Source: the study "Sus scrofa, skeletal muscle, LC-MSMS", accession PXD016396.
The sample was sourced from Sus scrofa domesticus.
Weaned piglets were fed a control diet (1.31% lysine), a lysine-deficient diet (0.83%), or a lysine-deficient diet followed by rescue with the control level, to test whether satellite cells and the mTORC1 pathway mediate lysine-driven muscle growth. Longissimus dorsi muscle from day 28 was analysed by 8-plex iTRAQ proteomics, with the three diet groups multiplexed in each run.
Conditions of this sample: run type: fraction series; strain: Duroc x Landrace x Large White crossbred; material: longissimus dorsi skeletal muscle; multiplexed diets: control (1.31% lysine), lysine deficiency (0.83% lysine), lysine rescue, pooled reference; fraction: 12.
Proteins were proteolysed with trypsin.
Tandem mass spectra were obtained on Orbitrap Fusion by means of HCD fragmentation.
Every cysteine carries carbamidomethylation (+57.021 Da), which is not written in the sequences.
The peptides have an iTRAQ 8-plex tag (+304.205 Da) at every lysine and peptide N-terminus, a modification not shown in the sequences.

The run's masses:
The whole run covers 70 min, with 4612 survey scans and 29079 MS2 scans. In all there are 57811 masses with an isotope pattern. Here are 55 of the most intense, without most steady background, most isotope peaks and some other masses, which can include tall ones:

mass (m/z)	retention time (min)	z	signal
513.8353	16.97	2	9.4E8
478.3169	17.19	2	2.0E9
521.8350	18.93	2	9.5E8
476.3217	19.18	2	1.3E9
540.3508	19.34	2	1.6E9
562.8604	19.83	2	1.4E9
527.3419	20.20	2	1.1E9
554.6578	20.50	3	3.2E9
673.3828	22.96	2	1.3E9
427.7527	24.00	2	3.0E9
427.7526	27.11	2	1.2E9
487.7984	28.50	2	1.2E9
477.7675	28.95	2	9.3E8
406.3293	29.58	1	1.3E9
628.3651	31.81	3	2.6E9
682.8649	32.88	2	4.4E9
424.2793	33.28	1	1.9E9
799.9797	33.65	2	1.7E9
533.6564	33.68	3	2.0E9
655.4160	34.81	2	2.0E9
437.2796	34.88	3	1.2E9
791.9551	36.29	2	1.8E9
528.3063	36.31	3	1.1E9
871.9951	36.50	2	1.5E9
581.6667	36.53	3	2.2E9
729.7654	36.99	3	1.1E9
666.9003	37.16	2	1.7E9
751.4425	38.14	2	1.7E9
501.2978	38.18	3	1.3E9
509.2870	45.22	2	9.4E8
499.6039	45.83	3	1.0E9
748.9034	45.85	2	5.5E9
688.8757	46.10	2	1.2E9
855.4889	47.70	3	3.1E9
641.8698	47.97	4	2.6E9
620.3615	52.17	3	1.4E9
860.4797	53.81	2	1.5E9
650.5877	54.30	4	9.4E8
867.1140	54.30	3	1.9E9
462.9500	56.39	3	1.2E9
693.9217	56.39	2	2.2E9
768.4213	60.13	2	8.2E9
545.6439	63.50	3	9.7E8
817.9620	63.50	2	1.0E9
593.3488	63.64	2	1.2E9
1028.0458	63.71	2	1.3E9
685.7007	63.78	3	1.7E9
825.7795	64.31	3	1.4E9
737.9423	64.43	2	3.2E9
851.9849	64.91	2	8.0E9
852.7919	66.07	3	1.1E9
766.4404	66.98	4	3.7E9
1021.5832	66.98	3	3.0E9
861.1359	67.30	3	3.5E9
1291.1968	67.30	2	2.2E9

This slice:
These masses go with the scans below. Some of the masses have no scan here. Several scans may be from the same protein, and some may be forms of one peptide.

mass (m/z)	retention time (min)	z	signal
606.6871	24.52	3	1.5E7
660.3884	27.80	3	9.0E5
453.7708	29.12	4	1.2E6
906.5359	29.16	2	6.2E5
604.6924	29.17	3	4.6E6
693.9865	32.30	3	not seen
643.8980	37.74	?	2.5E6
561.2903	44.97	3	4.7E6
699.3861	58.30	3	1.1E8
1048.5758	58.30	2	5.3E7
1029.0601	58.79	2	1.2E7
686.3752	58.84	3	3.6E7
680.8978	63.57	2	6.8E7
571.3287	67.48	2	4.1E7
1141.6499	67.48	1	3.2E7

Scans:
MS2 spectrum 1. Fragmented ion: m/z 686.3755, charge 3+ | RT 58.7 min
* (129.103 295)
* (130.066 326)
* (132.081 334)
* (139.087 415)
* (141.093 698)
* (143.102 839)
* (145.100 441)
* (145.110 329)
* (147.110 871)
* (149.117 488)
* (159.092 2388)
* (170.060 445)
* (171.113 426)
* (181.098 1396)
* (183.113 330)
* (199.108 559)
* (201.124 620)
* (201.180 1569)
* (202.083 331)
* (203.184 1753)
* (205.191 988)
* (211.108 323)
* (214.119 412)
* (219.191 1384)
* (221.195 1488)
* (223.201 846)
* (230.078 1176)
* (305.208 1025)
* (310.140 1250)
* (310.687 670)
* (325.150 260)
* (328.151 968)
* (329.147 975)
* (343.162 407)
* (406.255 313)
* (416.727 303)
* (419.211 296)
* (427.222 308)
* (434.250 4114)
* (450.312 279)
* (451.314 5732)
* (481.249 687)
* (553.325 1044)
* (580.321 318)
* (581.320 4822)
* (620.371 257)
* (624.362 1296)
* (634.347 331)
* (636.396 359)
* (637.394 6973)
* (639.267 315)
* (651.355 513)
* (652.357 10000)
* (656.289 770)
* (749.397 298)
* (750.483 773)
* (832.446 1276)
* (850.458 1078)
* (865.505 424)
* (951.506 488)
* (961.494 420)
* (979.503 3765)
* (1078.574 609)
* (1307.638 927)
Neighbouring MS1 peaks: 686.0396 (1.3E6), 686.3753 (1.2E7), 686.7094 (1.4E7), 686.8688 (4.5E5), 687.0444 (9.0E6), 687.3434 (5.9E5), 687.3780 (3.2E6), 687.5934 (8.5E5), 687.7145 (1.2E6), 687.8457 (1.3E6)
Sequence: EFAPTEVNDIWK (very strong, 99%)
Fragment ions:
* (129.103 295) [n/a]
* (130.066 326) [n/a]
* (132.081 334) [n/a]
* (139.087 415) [n/a]
* (141.093 698) [n/a]
* (143.102 839) [n/a]
* (145.100 441) [n/a]
* (145.110 329) [n/a]
* (147.110 871) [n/a]
* (149.117 488) [n/a]
* (159.092 2388) [imm W]
* (170.060 445) [n/a]
* (171.113 426) [int PT-CO]
* (181.098 1396) [int PT-H2O]
* (183.113 330) [n/a]
* (199.108 559) [int PT]
* (201.124 620) [n/a]
* (201.180 1569) [n/a]
* (202.083 331) [int ND-CO]
* (203.184 1753) [n/a]
* (205.191 988) [n/a]
* (211.108 323) [n/a]
* (214.119 412) [int VN]
* (219.191 1384) [n/a]
* (221.195 1488) [n/a]
* (223.201 846) [n/a]
* (230.078 1176) [int ND]
* (305.208 1025) [n/a]
* (310.140 1250) [int PTE-H2O]
* (310.687 670) [y_2-NH3²⁺]
* (325.150 260) [int EVN-H2O]
* (328.151 968) [int PTE]
* (329.147 975) [int VND]
* (343.162 407) [int EVN]
* (406.255 313) [a_1]
* (416.727 303) [n/a]
* (419.211 296) [n/a]
* (427.222 308) [n/a]
* (434.250 4114) [b_1]
* (450.312 279) [n/a]
* (451.314 5732) [y_1]
* (481.249 687) [n/a]
* (553.325 1044) [a_2]
* (580.321 318) [n/a]
* (581.320 4822) [b_2]
* (620.371 257) [y_2-NH3]
* (624.362 1296) [a_3]
* (634.347 331) [b_3-H2O]
* (636.396 359) [n/a]
* (637.394 6973) [y_2]
* (639.267 315) [n/a]
* (651.355 513) [n/a]
* (652.357 10000) [b_3]
* (656.289 770) [int PTEVND]
* (749.397 298) [n/a]
* (750.483 773) [y_3]
* (832.446 1276) [b_5-H2O]
* (850.458 1078) [b_5]
* (865.505 424) [y_4]
* (951.506 488) [a_6]
* (961.494 420) [b_6-H2O]
* (979.503 3765) [b_6]
* (1078.574 609) [b_7]
* (1307.638 927) [b_9]

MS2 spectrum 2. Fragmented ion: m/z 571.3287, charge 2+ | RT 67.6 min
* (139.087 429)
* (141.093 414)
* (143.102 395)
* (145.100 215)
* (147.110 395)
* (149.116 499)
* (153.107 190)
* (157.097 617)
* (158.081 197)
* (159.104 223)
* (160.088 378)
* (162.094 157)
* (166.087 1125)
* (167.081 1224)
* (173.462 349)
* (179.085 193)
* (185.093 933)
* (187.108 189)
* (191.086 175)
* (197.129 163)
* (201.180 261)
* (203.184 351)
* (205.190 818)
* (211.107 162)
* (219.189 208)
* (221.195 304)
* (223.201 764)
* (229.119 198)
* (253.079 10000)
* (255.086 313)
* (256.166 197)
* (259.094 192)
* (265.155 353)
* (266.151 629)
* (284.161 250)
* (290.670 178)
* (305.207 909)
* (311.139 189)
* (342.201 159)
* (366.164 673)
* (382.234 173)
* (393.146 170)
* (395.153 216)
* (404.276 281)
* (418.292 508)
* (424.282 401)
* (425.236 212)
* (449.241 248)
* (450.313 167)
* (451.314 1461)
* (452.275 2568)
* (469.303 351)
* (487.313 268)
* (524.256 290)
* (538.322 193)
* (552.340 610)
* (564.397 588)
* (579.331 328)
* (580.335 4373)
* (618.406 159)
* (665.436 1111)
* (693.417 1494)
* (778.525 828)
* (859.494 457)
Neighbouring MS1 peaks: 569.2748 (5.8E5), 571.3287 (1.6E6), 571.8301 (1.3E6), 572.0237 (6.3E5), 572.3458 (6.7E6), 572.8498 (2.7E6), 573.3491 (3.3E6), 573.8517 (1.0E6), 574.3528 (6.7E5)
Sequence: FQIPSVF (strong, 90%)
Fragment ions:
* (139.087 429) [n/a]
* (141.093 414) [n/a]
* (143.102 395) [n/a]
* (145.100 215) [n/a]
* (147.110 395) [n/a]
* (149.116 499) [n/a]
* (153.107 190) [n/a]
* (157.097 617) [n/a]
* (158.081 197) [n/a]
* (159.104 223) [n/a]
* (160.088 378) [n/a]
* (162.094 157) [n/a]
* (166.087 1125) [y_1]
* (167.081 1224) [n/a]
* (173.462 349) [n/a]
* (179.085 193) [n/a]
* (185.093 933) [n/a]
* (187.108 189) [n/a]
* (191.086 175) [n/a]
* (197.129 163) [n/a]
* (201.180 261) [n/a]
* (203.184 351) [n/a]
* (205.190 818) [n/a]
* (211.107 162) [n/a]
* (219.189 208) [n/a]
* (221.195 304) [n/a]
* (223.201 764) [n/a]
* (229.119 198) [n/a]
* (253.079 10000) [n/a]
* (255.086 313) [n/a]
* (256.166 197) [n/a]
* (259.094 192) [n/a]
* (265.155 353) [y_2]
* (266.151 629) [int PSV-H2O]
* (284.161 250) [int PSV]
* (290.670 178) [n/a]
* (305.207 909) [n/a]
* (311.139 189) [n/a]
* (342.201 159) [n/a]
* (366.164 673) [n/a]
* (382.234 173) [n/a]
* (393.146 170) [n/a]
* (395.153 216) [n/a]
* (404.276 281) [n/a]
* (418.292 508) [n/a]
* (424.282 401) [a_1]
* (425.236 212) [n/a]
* (449.241 248) [y_4]
* (450.313 167) [n/a]
* (451.314 1461) [n/a]
* (452.275 2568) [b_1]
* (469.303 351) [n/a]
* (487.313 268) [n/a]
* (524.256 290) [n/a]
* (538.322 193) [n/a]
* (552.340 610) [a_2]
* (564.397 588) [n/a]
* (579.331 328) [n/a]
* (580.335 4373) [b_2]
* (618.406 159) [n/a]
* (665.436 1111) [a_3]
* (693.417 1494) [b_3]
* (778.525 828) [n/a]
* (859.494 457) [b_5-H2O]

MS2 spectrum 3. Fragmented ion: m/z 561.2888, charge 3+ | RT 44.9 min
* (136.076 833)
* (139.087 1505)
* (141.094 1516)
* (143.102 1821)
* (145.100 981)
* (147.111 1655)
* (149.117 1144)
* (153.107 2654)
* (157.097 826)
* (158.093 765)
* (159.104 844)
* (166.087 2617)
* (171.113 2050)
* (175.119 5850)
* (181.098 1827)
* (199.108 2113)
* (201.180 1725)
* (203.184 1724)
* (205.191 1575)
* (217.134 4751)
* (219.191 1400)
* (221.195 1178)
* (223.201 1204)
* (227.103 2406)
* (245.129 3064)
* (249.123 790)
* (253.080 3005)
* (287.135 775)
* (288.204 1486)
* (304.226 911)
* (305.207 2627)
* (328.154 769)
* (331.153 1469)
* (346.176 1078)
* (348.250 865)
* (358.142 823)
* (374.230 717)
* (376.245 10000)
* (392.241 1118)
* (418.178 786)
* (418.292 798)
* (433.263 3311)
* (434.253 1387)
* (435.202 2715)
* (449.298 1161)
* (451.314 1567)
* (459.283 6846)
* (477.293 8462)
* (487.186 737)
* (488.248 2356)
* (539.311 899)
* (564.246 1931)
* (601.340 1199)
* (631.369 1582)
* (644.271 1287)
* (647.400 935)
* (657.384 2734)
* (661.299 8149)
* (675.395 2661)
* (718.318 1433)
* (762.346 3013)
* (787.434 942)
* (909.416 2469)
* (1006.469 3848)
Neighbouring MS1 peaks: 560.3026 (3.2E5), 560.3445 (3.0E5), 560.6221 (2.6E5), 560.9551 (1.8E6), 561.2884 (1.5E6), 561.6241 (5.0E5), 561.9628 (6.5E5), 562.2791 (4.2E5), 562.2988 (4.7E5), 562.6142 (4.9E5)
Sequence: ATPTPFTPEMER selected as M+1 (very strong, 99%)
Fragment ions:
* (136.076 833) [n/a]
* (139.087 1505) [n/a]
* (141.094 1516) [n/a]
* (143.102 1821) [n/a]
* (145.100 981) [n/a]
* (147.111 1655) [n/a]
* (149.117 1144) [n/a]
* (153.107 2654) [n/a]
* (157.097 826) [n/a]
* (158.093 765) [y_1-NH3]
* (159.104 844) [n/a]
* (166.087 2617) [n/a]
* (171.113 2050) [int TP-CO]
* (175.119 5850) [y_1]
* (181.098 1827) [int TP-H2O]
* (199.108 2113) [int TP]
* (201.180 1725) [n/a]
* (203.184 1724) [n/a]
* (205.191 1575) [n/a]
* (217.134 4751) [int PF-CO]
* (219.191 1400) [n/a]
* (221.195 1178) [n/a]
* (223.201 1204) [n/a]
* (227.103 2406) [int PE]
* (245.129 3064) [int PF]
* (249.123 790) [int FT]
* (253.080 3005) [n/a]
* (287.135 775) [y_2-NH3]
* (288.204 1486) [n/a]
* (304.226 911) [n/a]
* (305.207 2627) [n/a]
* (328.154 769) [n/a]
* (331.153 1469) [y_5²⁺]
* (346.176 1078) [int TPF]
* (348.250 865) [n/a]
* (358.142 823) [int PEM]
* (374.230 717) [n/a]
* (376.245 10000) [n/a]
* (392.241 1118) [n/a]
* (418.178 786) [y_3-NH3]
* (418.292 798) [n/a]
* (433.263 3311) [n/a]
* (434.253 1387) [n/a]
* (435.202 2715) [y_3]
* (449.298 1161) [a_2]
* (451.314 1567) [n/a]
* (459.283 6846) [b_2-H2O]
* (477.293 8462) [b_2]
* (487.186 737) [int PEME]
* (488.248 2356) [n/a]
* (539.311 899) [n/a]
* (564.246 1931) [y_4]
* (601.340 1199) [n/a]
* (631.369 1582) [n/a]
* (644.271 1287) [y_5-NH3]
* (647.400 935) [a_4]
* (657.384 2734) [b_4-H2O]
* (661.299 8149) [y_5]
* (675.395 2661) [b_4]
* (718.318 1433) [n/a]
* (762.346 3013) [y_6]
* (787.434 942) [n/a]
* (909.416 2469) [y_7]
* (1006.469 3848) [y_8]

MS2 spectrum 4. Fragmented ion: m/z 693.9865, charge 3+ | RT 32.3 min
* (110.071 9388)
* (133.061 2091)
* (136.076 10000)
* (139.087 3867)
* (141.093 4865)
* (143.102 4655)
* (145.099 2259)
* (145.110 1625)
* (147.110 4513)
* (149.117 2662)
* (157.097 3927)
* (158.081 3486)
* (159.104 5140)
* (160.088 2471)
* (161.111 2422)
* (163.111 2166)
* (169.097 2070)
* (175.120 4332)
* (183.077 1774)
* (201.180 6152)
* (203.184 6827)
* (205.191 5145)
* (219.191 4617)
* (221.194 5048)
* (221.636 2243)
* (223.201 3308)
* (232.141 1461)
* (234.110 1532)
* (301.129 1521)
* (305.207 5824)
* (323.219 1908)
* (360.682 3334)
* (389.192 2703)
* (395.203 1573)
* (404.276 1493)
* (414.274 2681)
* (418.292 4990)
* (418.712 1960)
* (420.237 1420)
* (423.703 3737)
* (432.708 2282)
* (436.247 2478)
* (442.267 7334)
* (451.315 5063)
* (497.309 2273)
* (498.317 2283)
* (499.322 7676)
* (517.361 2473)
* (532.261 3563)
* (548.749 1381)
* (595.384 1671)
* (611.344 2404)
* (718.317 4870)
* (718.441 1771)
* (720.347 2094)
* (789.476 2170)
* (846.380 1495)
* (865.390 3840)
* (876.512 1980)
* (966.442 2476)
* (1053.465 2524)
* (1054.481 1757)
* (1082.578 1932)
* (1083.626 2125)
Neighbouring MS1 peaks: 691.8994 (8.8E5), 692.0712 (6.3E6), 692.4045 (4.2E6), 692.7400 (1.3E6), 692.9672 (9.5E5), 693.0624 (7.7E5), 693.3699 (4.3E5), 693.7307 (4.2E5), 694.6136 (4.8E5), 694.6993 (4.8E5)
Sequence: HYDGSYSTFGEHYGR (very strong, 99%)
Fragment ions:
* (110.071 9388) [imm H]
* (133.061 2091) [n/a]
* (136.076 10000) [imm Y]
* (139.087 3867) [n/a]
* (141.093 4865) [n/a]
* (143.102 4655) [n/a]
* (145.099 2259) [n/a]
* (145.110 1625) [n/a]
* (147.110 4513) [n/a]
* (149.117 2662) [n/a]
* (157.097 3927) [n/a]
* (158.081 3486) [n/a]
* (159.104 5140) [n/a]
* (160.088 2471) [n/a]
* (161.111 2422) [n/a]
* (163.111 2166) [n/a]
* (169.097 2070) [n/a]
* (175.120 4332) [y_1]
* (183.077 1774) [n/a]
* (201.180 6152) [n/a]
* (203.184 6827) [n/a]
* (205.191 5145) [n/a]
* (219.191 4617) [n/a]
* (221.194 5048) [n/a]
* (221.636 2243) [b_1²⁺]
* (223.201 3308) [n/a]
* (232.141 1461) [y_2]
* (234.110 1532) [n/a]
* (301.129 1521) [n/a]
* (305.207 5824) [n/a]
* (323.219 1908) [n/a]
* (360.682 3334) [b_3²⁺]
* (389.192 2703) [b_4²⁺]
* (395.203 1573) [y_3]
* (404.276 1493) [n/a]
* (414.274 2681) [a_1]
* (418.292 4990) [n/a]
* (418.712 1960) [n/a]
* (420.237 1420) [n/a]
* (423.703 3737) [b_5-H2O²⁺]
* (432.708 2282) [b_5²⁺]
* (436.247 2478) [n/a]
* (442.267 7334) [b_1]
* (451.315 5063) [n/a]
* (497.309 2273) [n/a]
* (498.317 2283) [n/a]
* (499.322 7676) [n/a]
* (517.361 2473) [n/a]
* (532.261 3563) [y_4]
* (548.749 1381) [b_7-H2O²⁺]
* (595.384 1671) [n/a]
* (611.344 2404) [n/a]
* (718.317 4870) [y_6]
* (718.441 1771) [n/a]
* (720.347 2094) [b_3]
* (789.476 2170) [n/a]
* (846.380 1495) [n/a]
* (865.390 3840) [y_7]
* (876.512 1980) [n/a]
* (966.442 2476) [y_8]
* (1053.465 2524) [y_9]
* (1054.481 1757) [n/a]
* (1082.578 1932) [n/a]
* (1083.626 2125) [n/a]

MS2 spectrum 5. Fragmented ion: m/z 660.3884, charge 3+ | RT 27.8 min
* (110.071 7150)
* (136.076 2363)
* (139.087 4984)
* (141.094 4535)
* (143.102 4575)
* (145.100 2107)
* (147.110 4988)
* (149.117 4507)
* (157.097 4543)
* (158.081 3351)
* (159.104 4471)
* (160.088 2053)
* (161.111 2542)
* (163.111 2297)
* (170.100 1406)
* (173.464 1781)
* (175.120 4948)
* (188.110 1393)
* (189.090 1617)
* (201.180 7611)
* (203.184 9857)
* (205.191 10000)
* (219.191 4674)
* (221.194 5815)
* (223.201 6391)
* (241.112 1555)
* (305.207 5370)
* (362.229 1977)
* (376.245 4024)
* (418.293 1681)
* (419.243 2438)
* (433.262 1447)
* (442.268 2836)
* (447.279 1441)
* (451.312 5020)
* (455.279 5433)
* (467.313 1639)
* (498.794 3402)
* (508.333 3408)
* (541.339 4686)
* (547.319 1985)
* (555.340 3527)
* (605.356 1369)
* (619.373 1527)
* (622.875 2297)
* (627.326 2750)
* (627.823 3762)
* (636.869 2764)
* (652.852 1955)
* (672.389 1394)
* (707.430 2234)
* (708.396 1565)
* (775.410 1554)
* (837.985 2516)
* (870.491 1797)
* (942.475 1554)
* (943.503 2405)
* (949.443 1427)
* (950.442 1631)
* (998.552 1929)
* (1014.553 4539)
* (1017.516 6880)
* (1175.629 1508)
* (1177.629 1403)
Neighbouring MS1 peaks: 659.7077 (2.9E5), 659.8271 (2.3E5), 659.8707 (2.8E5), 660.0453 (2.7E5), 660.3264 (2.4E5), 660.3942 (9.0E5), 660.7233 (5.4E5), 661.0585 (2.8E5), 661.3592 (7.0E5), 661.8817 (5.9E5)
Sequence: GKDSLYAQGK (very strong, 99%)
Fragment ions:
* (110.071 7150) [n/a]
* (136.076 2363) [imm Y]
* (139.087 4984) [n/a]
* (141.094 4535) [n/a]
* (143.102 4575) [n/a]
* (145.100 2107) [n/a]
* (147.110 4988) [n/a]
* (149.117 4507) [n/a]
* (157.097 4543) [n/a]
* (158.081 3351) [n/a]
* (159.104 4471) [n/a]
* (160.088 2053) [n/a]
* (161.111 2542) [n/a]
* (163.111 2297) [n/a]
* (170.100 1406) [n/a]
* (173.464 1781) [n/a]
* (175.120 4948) [n/a]
* (188.110 1393) [n/a]
* (189.090 1617) [n/a]
* (201.180 7611) [n/a]
* (203.184 9857) [n/a]
* (205.191 10000) [n/a]
* (219.191 4674) [n/a]
* (221.194 5815) [n/a]
* (223.201 6391) [n/a]
* (241.112 1555) [n/a]
* (305.207 5370) [tag ion]
* (362.229 1977) [b_1]
* (376.245 4024) [n/a]
* (418.293 1681) [n/a]
* (419.243 2438) [n/a]
* (433.262 1447) [n/a]
* (442.268 2836) [n/a]
* (447.279 1441) [n/a]
* (451.312 5020) [y_1]
* (455.279 5433) [b_3²⁺]
* (467.313 1639) [n/a]
* (498.794 3402) [b_4²⁺]
* (508.333 3408) [y_2]
* (541.339 4686) [n/a]
* (547.319 1985) [n/a]
* (555.340 3527) [b_5²⁺]
* (605.356 1369) [n/a]
* (619.373 1527) [y_3-NH3]
* (622.875 2297) [n/a]
* (627.326 2750) [n/a]
* (627.823 3762) [n/a]
* (636.869 2764) [b_6²⁺]
* (652.852 1955) [n/a]
* (672.389 1394) [b_7²⁺]
* (707.430 2234) [y_4]
* (708.396 1565) [n/a]
* (775.410 1554) [n/a]
* (837.985 2516) [n/a]
* (870.491 1797) [y_5]
* (942.475 1554) [n/a]
* (943.503 2405) [n/a]
* (949.443 1427) [n/a]
* (950.442 1631) [n/a]
* (998.552 1929) [n/a]
* (1014.553 4539) [n/a]
* (1017.516 6880) [n/a]
* (1175.629 1508) [n/a]
* (1177.629 1403) [n/a]

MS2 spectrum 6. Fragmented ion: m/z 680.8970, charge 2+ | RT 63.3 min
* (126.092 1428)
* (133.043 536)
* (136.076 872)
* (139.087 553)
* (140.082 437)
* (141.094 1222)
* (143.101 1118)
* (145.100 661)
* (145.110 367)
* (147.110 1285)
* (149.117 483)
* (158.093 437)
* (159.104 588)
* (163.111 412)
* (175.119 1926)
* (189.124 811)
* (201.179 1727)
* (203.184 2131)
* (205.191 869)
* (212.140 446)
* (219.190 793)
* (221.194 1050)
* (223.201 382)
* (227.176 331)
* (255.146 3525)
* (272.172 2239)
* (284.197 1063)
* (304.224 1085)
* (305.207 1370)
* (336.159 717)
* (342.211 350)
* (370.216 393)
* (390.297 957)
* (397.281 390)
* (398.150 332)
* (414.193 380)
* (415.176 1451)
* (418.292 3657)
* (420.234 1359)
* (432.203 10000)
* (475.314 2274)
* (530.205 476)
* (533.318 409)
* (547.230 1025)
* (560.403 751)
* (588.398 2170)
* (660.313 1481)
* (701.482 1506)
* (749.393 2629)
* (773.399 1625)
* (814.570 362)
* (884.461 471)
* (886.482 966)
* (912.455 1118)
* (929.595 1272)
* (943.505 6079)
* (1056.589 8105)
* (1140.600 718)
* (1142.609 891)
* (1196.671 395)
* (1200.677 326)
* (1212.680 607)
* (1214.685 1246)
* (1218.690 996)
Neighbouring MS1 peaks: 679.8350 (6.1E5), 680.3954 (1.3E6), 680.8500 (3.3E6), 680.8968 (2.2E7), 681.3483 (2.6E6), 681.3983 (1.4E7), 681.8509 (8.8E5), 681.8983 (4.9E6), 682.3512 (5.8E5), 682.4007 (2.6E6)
Sequence: LGLLLDCPR (very strong, 99%)
Fragment ions:
* (126.092 1428) [n/a]
* (133.043 536) [imm C(cam)]
* (136.076 872) [n/a]
* (139.087 553) [n/a]
* (140.082 437) [n/a]
* (141.094 1222) [n/a]
* (143.101 1118) [n/a]
* (145.100 661) [n/a]
* (145.110 367) [n/a]
* (147.110 1285) [n/a]
* (149.117 483) [n/a]
* (158.093 437) [y_1-NH3]
* (159.104 588) [n/a]
* (163.111 412) [n/a]
* (175.119 1926) [y_1]
* (189.124 811) [n/a]
* (201.179 1727) [n/a]
* (203.184 2131) [n/a]
* (205.191 869) [n/a]
* (212.140 446) [n/a]
* (219.190 793) [n/a]
* (221.194 1050) [n/a]
* (223.201 382) [n/a]
* (227.176 331) [int LL]
* (255.146 3525) [y_2-NH3]
* (272.172 2239) [y_2]
* (284.197 1063) [int GLL]
* (304.224 1085) [n/a]
* (305.207 1370) [n/a]
* (336.159 717) [n/a]
* (342.211 350) [n/a]
* (370.216 393) [n/a]
* (390.297 957) [a_1]
* (397.281 390) [int GLLL]
* (398.150 332) [n/a]
* (414.193 380) [y_3-H2O]
* (415.176 1451) [y_3-NH3]
* (418.292 3657) [b_1]
* (420.234 1359) [n/a]
* (432.203 10000) [y_3]
* (475.314 2274) [b_2]
* (530.205 476) [y_4-NH3]
* (533.318 409) [n/a]
* (547.230 1025) [y_4]
* (560.403 751) [a_3]
* (588.398 2170) [b_3]
* (660.313 1481) [y_5]
* (701.482 1506) [b_4]
* (749.393 2629) [n/a]
* (773.399 1625) [y_6]
* (814.570 362) [b_5]
* (884.461 471) [n/a]
* (886.482 966) [y_7]
* (912.455 1118) [n/a]
* (929.595 1272) [b_6]
* (943.505 6079) [y_8]
* (1056.589 8105) [n/a]
* (1140.600 718) [n/a]
* (1142.609 891) [n/a]
* (1196.671 395) [n/a]
* (1200.677 326) [n/a]
* (1212.680 607) [n/a]
* (1214.685 1246) [n/a]
* (1218.690 996) [n/a]

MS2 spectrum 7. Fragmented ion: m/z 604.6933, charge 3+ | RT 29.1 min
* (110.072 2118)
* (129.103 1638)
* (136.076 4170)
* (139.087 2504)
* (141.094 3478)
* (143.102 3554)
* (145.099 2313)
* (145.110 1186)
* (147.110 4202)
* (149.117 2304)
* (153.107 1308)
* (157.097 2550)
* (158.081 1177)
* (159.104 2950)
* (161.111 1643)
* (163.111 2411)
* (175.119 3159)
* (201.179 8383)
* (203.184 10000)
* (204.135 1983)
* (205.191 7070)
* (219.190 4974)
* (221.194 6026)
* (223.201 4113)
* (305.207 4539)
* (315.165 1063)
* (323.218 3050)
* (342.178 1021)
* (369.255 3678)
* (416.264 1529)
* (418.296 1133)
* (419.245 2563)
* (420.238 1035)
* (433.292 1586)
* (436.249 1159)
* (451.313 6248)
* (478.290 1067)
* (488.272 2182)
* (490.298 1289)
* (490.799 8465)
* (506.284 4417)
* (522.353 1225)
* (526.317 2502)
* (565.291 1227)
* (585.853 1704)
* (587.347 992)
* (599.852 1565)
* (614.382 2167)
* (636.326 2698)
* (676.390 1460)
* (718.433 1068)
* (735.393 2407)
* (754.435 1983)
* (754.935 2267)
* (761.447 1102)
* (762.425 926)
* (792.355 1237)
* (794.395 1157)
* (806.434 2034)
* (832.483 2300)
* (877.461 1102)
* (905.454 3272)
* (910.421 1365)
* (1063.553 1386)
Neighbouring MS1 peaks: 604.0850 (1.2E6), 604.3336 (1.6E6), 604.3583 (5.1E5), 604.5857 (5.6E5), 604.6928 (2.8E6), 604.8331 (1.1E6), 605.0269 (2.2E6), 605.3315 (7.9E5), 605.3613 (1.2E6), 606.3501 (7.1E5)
Sequence: KQDAFYK (very strong, 99%)
Fragment ions:
* (110.072 2118) [n/a]
* (129.103 1638) [n/a]
* (136.076 4170) [imm Y]
* (139.087 2504) [n/a]
* (141.094 3478) [n/a]
* (143.102 3554) [n/a]
* (145.099 2313) [n/a]
* (145.110 1186) [n/a]
* (147.110 4202) [n/a]
* (149.117 2304) [n/a]
* (153.107 1308) [n/a]
* (157.097 2550) [n/a]
* (158.081 1177) [n/a]
* (159.104 2950) [n/a]
* (161.111 1643) [n/a]
* (163.111 2411) [n/a]
* (175.119 3159) [n/a]
* (201.179 8383) [n/a]
* (203.184 10000) [n/a]
* (204.135 1983) [n/a]
* (205.191 7070) [n/a]
* (219.190 4974) [n/a]
* (221.194 6026) [n/a]
* (223.201 4113) [n/a]
* (305.207 4539) [n/a]
* (315.165 1063) [n/a]
* (323.218 3050) [n/a]
* (342.178 1021) [n/a]
* (369.255 3678) [b_1²⁺]
* (416.264 1529) [n/a]
* (418.296 1133) [n/a]
* (419.245 2563) [n/a]
* (420.238 1035) [n/a]
* (433.292 1586) [b_2²⁺]
* (436.249 1159) [n/a]
* (451.313 6248) [y_1]
* (478.290 1067) [n/a]
* (488.272 2182) [n/a]
* (490.298 1289) [n/a]
* (490.799 8465) [b_3²⁺]
* (506.284 4417) [n/a]
* (522.353 1225) [n/a]
* (526.317 2502) [b_4²⁺]
* (565.291 1227) [n/a]
* (585.853 1704) [n/a]
* (587.347 992) [n/a]
* (599.852 1565) [b_5²⁺]
* (614.382 2167) [y_2]
* (636.326 2698) [n/a]
* (676.390 1460) [n/a]
* (718.433 1068) [n/a]
* (735.393 2407) [n/a]
* (754.435 1983) [n/a]
* (754.935 2267) [n/a]
* (761.447 1102) [y_3]
* (762.425 926) [n/a]
* (792.355 1237) [n/a]
* (794.395 1157) [n/a]
* (806.434 2034) [n/a]
* (832.483 2300) [y_4]
* (877.461 1102) [n/a]
* (905.454 3272) [n/a]
* (910.421 1365) [n/a]
* (1063.553 1386) [n/a]

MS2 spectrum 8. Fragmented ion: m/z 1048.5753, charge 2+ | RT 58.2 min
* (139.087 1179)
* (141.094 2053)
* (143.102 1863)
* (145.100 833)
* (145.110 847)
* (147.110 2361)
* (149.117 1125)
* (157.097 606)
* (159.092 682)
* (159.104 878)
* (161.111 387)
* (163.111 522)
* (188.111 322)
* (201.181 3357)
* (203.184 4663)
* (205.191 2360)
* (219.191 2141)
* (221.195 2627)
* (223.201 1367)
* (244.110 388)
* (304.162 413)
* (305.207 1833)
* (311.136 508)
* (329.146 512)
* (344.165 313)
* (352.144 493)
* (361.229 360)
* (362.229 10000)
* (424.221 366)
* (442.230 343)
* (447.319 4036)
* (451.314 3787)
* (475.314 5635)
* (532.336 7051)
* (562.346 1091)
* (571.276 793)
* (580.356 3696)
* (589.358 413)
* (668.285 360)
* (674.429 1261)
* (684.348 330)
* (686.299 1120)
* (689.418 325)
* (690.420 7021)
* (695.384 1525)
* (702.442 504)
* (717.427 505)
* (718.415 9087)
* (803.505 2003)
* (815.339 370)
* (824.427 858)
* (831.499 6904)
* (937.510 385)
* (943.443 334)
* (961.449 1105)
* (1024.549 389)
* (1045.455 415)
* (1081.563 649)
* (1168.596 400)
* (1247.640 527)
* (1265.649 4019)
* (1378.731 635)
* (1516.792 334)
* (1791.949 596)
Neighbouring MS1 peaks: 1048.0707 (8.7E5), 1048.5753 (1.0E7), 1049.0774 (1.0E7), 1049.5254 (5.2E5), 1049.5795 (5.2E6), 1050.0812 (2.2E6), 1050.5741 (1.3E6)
Sequence: GIGWLPSGSLEDEK (very strong, 99%)
Fragment ions:
* (139.087 1179) [n/a]
* (141.094 2053) [n/a]
* (143.102 1863) [n/a]
* (145.100 833) [n/a]
* (145.110 847) [n/a]
* (147.110 2361) [n/a]
* (149.117 1125) [n/a]
* (157.097 606) [n/a]
* (159.092 682) [imm W]
* (159.104 878) [n/a]
* (161.111 387) [n/a]
* (163.111 522) [n/a]
* (188.111 322) [n/a]
* (201.181 3357) [n/a]
* (203.184 4663) [n/a]
* (205.191 2360) [n/a]
* (219.191 2141) [n/a]
* (221.195 2627) [n/a]
* (223.201 1367) [n/a]
* (244.110 388) [n/a]
* (304.162 413) [n/a]
* (305.207 1833) [n/a]
* (311.136 508) [n/a]
* (329.146 512) [int PSGS]
* (344.165 313) [n/a]
* (352.144 493) [n/a]
* (361.229 360) [n/a]
* (362.229 10000) [b_1]
* (424.221 366) [n/a]
* (442.230 343) [int PSGSL]
* (447.319 4036) [a_2]
* (451.314 3787) [y_1]
* (475.314 5635) [b_2]
* (532.336 7051) [b_3]
* (562.346 1091) [y_2-H2O]
* (571.276 793) [n/a]
* (580.356 3696) [y_2]
* (589.358 413) [n/a]
* (668.285 360) [n/a]
* (674.429 1261) [n/a]
* (684.348 330) [n/a]
* (686.299 1120) [n/a]
* (689.418 325) [n/a]
* (690.420 7021) [a_4]
* (695.384 1525) [y_3]
* (702.442 504) [n/a]
* (717.427 505) [n/a]
* (718.415 9087) [b_4]
* (803.505 2003) [a_5]
* (815.339 370) [n/a]
* (824.427 858) [y_4]
* (831.499 6904) [b_5]
* (937.510 385) [y_5]
* (943.443 334) [n/a]
* (961.449 1105) [n/a]
* (1024.549 389) [y_6]
* (1045.455 415) [n/a]
* (1081.563 649) [y_7]
* (1168.596 400) [y_8]
* (1247.640 527) [y_9-H2O]
* (1265.649 4019) [y_9]
* (1378.731 635) [y_10]
* (1516.792 334) [b_12]
* (1791.949 596) [n/a]

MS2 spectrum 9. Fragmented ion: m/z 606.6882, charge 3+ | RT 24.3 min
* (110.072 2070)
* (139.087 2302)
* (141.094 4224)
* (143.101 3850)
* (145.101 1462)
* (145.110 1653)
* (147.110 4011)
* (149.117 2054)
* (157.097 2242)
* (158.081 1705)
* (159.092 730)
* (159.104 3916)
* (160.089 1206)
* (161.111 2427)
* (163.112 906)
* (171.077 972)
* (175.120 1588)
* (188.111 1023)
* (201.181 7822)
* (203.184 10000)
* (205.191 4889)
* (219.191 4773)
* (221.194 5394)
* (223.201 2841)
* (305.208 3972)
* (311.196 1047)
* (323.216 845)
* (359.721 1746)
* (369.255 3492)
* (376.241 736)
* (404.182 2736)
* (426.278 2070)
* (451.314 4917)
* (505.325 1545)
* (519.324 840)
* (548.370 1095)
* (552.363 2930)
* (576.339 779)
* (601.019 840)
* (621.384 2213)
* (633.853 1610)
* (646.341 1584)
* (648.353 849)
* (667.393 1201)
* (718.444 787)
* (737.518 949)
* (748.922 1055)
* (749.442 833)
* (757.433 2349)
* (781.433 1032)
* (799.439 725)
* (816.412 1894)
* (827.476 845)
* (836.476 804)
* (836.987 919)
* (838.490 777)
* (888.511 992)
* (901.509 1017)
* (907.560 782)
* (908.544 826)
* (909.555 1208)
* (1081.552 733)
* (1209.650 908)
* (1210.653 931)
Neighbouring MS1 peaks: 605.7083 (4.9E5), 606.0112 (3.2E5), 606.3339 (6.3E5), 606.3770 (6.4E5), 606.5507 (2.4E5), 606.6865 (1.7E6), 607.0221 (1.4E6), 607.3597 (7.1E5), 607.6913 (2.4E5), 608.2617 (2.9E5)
Sequence: KNWNDTK (very strong, 99%)
Fragment ions:
* (110.072 2070) [n/a]
* (139.087 2302) [n/a]
* (141.094 4224) [n/a]
* (143.101 3850) [n/a]
* (145.101 1462) [n/a]
* (145.110 1653) [n/a]
* (147.110 4011) [n/a]
* (149.117 2054) [n/a]
* (157.097 2242) [n/a]
* (158.081 1705) [n/a]
* (159.092 730) [imm W]
* (159.104 3916) [n/a]
* (160.089 1206) [n/a]
* (161.111 2427) [n/a]
* (163.112 906) [n/a]
* (171.077 972) [n/a]
* (175.120 1588) [n/a]
* (188.111 1023) [n/a]
* (201.181 7822) [n/a]
* (203.184 10000) [n/a]
* (205.191 4889) [n/a]
* (219.191 4773) [n/a]
* (221.194 5394) [n/a]
* (223.201 2841) [n/a]
* (305.208 3972) [n/a]
* (311.196 1047) [n/a]
* (323.216 845) [n/a]
* (359.721 1746) [n/a]
* (369.255 3492) [b_1²⁺]
* (376.241 736) [n/a]
* (404.182 2736) [n/a]
* (426.278 2070) [b_2²⁺]
* (451.314 4917) [y_1]
* (505.325 1545) [n/a]
* (519.324 840) [b_3²⁺]
* (548.370 1095) [n/a]
* (552.363 2930) [y_2]
* (576.339 779) [b_4²⁺]
* (601.019 840) [prec-NH3³⁺]
* (621.384 2213) [n/a]
* (633.853 1610) [b_5²⁺]
* (646.341 1584) [n/a]
* (648.353 849) [n/a]
* (667.393 1201) [y_3]
* (718.444 787) [n/a]
* (737.518 949) [b_1]
* (748.922 1055) [n/a]
* (749.442 833) [n/a]
* (757.433 2349) [n/a]
* (781.433 1032) [y_4]
* (799.439 725) [n/a]
* (816.412 1894) [n/a]
* (827.476 845) [n/a]
* (836.476 804) [n/a]
* (836.987 919) [n/a]
* (838.490 777) [n/a]
* (888.511 992) [n/a]
* (901.509 1017) [n/a]
* (907.560 782) [n/a]
* (908.544 826) [n/a]
* (909.555 1208) [n/a]
* (1081.552 733) [y_6]
* (1209.650 908) [n/a]
* (1210.653 931) [n/a]

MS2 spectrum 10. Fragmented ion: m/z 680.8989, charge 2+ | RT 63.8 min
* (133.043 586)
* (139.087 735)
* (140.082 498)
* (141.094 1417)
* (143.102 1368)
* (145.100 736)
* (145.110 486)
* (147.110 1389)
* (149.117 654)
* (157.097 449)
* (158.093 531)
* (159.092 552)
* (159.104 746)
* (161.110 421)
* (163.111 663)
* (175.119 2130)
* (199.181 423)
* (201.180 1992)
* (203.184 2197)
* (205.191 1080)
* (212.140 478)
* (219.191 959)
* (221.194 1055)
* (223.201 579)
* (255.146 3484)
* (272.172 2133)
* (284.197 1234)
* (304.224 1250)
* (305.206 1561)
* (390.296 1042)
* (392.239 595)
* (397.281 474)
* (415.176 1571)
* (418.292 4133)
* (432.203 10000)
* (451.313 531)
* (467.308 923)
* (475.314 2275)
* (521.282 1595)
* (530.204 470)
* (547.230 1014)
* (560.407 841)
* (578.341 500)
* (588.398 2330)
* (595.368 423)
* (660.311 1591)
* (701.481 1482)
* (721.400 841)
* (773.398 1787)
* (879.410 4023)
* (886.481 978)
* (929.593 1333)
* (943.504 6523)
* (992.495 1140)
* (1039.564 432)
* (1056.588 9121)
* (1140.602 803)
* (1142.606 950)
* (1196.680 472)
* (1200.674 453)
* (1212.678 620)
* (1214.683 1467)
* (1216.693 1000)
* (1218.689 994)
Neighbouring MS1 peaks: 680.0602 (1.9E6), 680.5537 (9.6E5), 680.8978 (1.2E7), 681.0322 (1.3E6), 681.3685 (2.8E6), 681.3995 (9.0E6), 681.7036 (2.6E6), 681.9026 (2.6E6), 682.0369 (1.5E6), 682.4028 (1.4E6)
The same precursor as scan 6. Recurring here: that scan's y_1, y_2, y_3, y_4, y_5, y_6, y_7 and y_8.
Sequence: LGLLLDCPR (very strong, 99%)
Fragment ions:
* (133.043 586) [imm C(cam)]
* (139.087 735) [n/a]
* (140.082 498) [n/a]
* (141.094 1417) [n/a]
* (143.102 1368) [n/a]
* (145.100 736) [n/a]
* (145.110 486) [n/a]
* (147.110 1389) [n/a]
* (149.117 654) [n/a]
* (157.097 449) [n/a]
* (158.093 531) [y_1-NH3]
* (159.092 552) [n/a]
* (159.104 746) [n/a]
* (161.110 421) [n/a]
* (163.111 663) [n/a]
* (175.119 2130) [y_1]
* (199.181 423) [n/a]
* (201.180 1992) [n/a]
* (203.184 2197) [n/a]
* (205.191 1080) [n/a]
* (212.140 478) [n/a]
* (219.191 959) [n/a]
* (221.194 1055) [n/a]
* (223.201 579) [n/a]
* (255.146 3484) [y_2-NH3]
* (272.172 2133) [y_2]
* (284.197 1234) [int GLL]
* (304.224 1250) [n/a]
* (305.206 1561) [n/a]
* (390.296 1042) [n/a]
* (392.239 595) [n/a]
* (397.281 474) [int GLLL]
* (415.176 1571) [y_3-NH3]
* (418.292 4133) [b_1]
* (432.203 10000) [y_3]
* (451.313 531) [n/a]
* (467.308 923) [n/a]
* (475.314 2275) [b_2]
* (521.282 1595) [n/a]
* (530.204 470) [y_4-NH3]
* (547.230 1014) [y_4]
* (560.407 841) [a_3]
* (578.341 500) [n/a]
* (588.398 2330) [b_3]
* (595.368 423) [n/a]
* (660.311 1591) [y_5]
* (701.481 1482) [b_4]
* (721.400 841) [n/a]
* (773.398 1787) [y_6]
* (879.410 4023) [n/a]
* (886.481 978) [y_7]
* (929.593 1333) [b_6]
* (943.504 6523) [y_8]
* (992.495 1140) [n/a]
* (1039.564 432) [n/a]
* (1056.588 9121) [n/a]
* (1140.602 803) [n/a]
* (1142.606 950) [n/a]
* (1196.680 472) [n/a]
* (1200.674 453) [n/a]
* (1212.678 620) [n/a]
* (1214.683 1467) [n/a]
* (1216.693 1000) [n/a]
* (1218.689 994) [n/a]

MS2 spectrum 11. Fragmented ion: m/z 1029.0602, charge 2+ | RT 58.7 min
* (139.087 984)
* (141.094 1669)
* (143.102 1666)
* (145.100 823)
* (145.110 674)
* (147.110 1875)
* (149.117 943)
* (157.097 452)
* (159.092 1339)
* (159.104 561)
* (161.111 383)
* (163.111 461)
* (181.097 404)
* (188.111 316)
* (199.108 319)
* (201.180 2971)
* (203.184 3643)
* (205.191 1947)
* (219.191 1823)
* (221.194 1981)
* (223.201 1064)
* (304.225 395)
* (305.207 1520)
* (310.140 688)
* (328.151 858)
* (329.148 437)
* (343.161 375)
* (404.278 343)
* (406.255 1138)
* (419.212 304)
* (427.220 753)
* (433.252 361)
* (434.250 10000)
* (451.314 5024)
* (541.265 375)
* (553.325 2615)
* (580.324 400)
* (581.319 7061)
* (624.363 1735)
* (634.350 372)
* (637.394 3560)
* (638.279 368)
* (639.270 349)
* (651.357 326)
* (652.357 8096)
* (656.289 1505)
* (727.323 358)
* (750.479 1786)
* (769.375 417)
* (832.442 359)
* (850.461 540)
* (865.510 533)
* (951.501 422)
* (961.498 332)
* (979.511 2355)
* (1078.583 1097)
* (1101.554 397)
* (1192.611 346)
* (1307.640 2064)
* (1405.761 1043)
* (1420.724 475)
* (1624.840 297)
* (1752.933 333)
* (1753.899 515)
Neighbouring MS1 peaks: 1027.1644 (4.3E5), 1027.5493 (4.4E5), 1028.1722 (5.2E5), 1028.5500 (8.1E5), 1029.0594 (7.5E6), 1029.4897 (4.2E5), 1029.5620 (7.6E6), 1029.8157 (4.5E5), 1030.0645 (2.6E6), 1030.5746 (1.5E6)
The same neutral mass as scan 1, in a different charge state and at about the same time. The peaks in common include scan 1's b_5, b_6, b_7, b_9, y_1, y_2, y_3 and y_4.
Sequence: EFAPTEVNDIWK (very strong, 99%)
Fragment ions:
* (139.087 984) [n/a]
* (141.094 1669) [n/a]
* (143.102 1666) [n/a]
* (145.100 823) [n/a]
* (145.110 674) [n/a]
* (147.110 1875) [n/a]
* (149.117 943) [n/a]
* (157.097 452) [n/a]
* (159.092 1339) [imm W]
* (159.104 561) [n/a]
* (161.111 383) [n/a]
* (163.111 461) [n/a]
* (181.097 404) [int PT-H2O]
* (188.111 316) [n/a]
* (199.108 319) [int PT]
* (201.180 2971) [n/a]
* (203.184 3643) [n/a]
* (205.191 1947) [n/a]
* (219.191 1823) [n/a]
* (221.194 1981) [n/a]
* (223.201 1064) [n/a]
* (304.225 395) [n/a]
* (305.207 1520) [n/a]
* (310.140 688) [int PTE-H2O]
* (328.151 858) [int PTE]
* (329.148 437) [n/a]
* (343.161 375) [int EVN]
* (404.278 343) [n/a]
* (406.255 1138) [a_1]
* (419.212 304) [n/a]
* (427.220 753) [int PTEV]
* (433.252 361) [n/a]
* (434.250 10000) [b_1]
* (451.314 5024) [y_1]
* (541.265 375) [n/a]
* (553.325 2615) [a_2]
* (580.324 400) [n/a]
* (581.319 7061) [b_2]
* (624.363 1735) [a_3]
* (634.350 372) [b_3-H2O]
* (637.394 3560) [y_2]
* (638.279 368) [n/a]
* (639.270 349) [n/a]
* (651.357 326) [n/a]
* (652.357 8096) [b_3]
* (656.289 1505) [int PTEVND]
* (727.323 358) [n/a]
* (750.479 1786) [y_3]
* (769.375 417) [n/a]
* (832.442 359) [b_5-H2O]
* (850.461 540) [b_5]
* (865.510 533) [y_4]
* (951.501 422) [a_6]
* (961.498 332) [b_6-H2O]
* (979.511 2355) [b_6]
* (1078.583 1097) [b_7]
* (1101.554 397) [n/a]
* (1192.611 346) [b_8]
* (1307.640 2064) [b_9]
* (1405.761 1043) [y_9]
* (1420.724 475) [b_10]
* (1624.840 297) [n/a]
* (1752.933 333) [n/a]
* (1753.899 515) [n/a]

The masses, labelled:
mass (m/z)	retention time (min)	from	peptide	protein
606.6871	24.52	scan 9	KNWNDTK	a variant or close relative of Nebulin isoform 3 (A0A481BBQ7)
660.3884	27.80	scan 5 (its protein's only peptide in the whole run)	GKDSLYAQGK	RPL36A (rests on one peptide)
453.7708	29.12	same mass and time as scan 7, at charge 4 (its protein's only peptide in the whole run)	KQDAFYK	CHCHD3 (rests on one peptide)
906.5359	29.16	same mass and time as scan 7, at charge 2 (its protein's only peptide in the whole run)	KQDAFYK	CHCHD3 (rests on one peptide)
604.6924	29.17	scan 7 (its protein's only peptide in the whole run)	KQDAFYK	CHCHD3 (rests on one peptide)
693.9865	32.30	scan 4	HYDGSYSTFGEHYGR	A2M
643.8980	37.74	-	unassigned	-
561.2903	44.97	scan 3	ATPTPFTPEMER selected as M+1	a variant or close relative of Nebulin isoform 3 (A0A481BBQ7)
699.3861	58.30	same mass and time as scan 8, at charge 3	GIGWLPSGSLEDEK	a variant or close relative of Nebulin isoform 3 (A0A481BBQ7)
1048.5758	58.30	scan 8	GIGWLPSGSLEDEK	a variant or close relative of Nebulin isoform 3 (A0A481BBQ7)
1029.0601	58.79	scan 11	EFAPTEVNDIWK	KLHL41
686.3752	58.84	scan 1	EFAPTEVNDIWK	KLHL41
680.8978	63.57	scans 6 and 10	LGLLLDCPR	KLHL41
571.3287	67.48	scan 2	FQIPSVF	KLHL41
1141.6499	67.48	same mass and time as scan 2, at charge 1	FQIPSVF	KLHL41

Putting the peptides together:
- Scans 1, 2, 6, 10 and 11: 3 peptides of BBSome complex member BBS5 (KLHL41, A0A8D0JKT1). These scans cover residues 455-461, 483-491 and 901-912 of its 948 residues.
- Scans 3, 8 and 9: 3 peptides of Nebulin isoform 3 (A0A481BBQ7) or of its close relatives.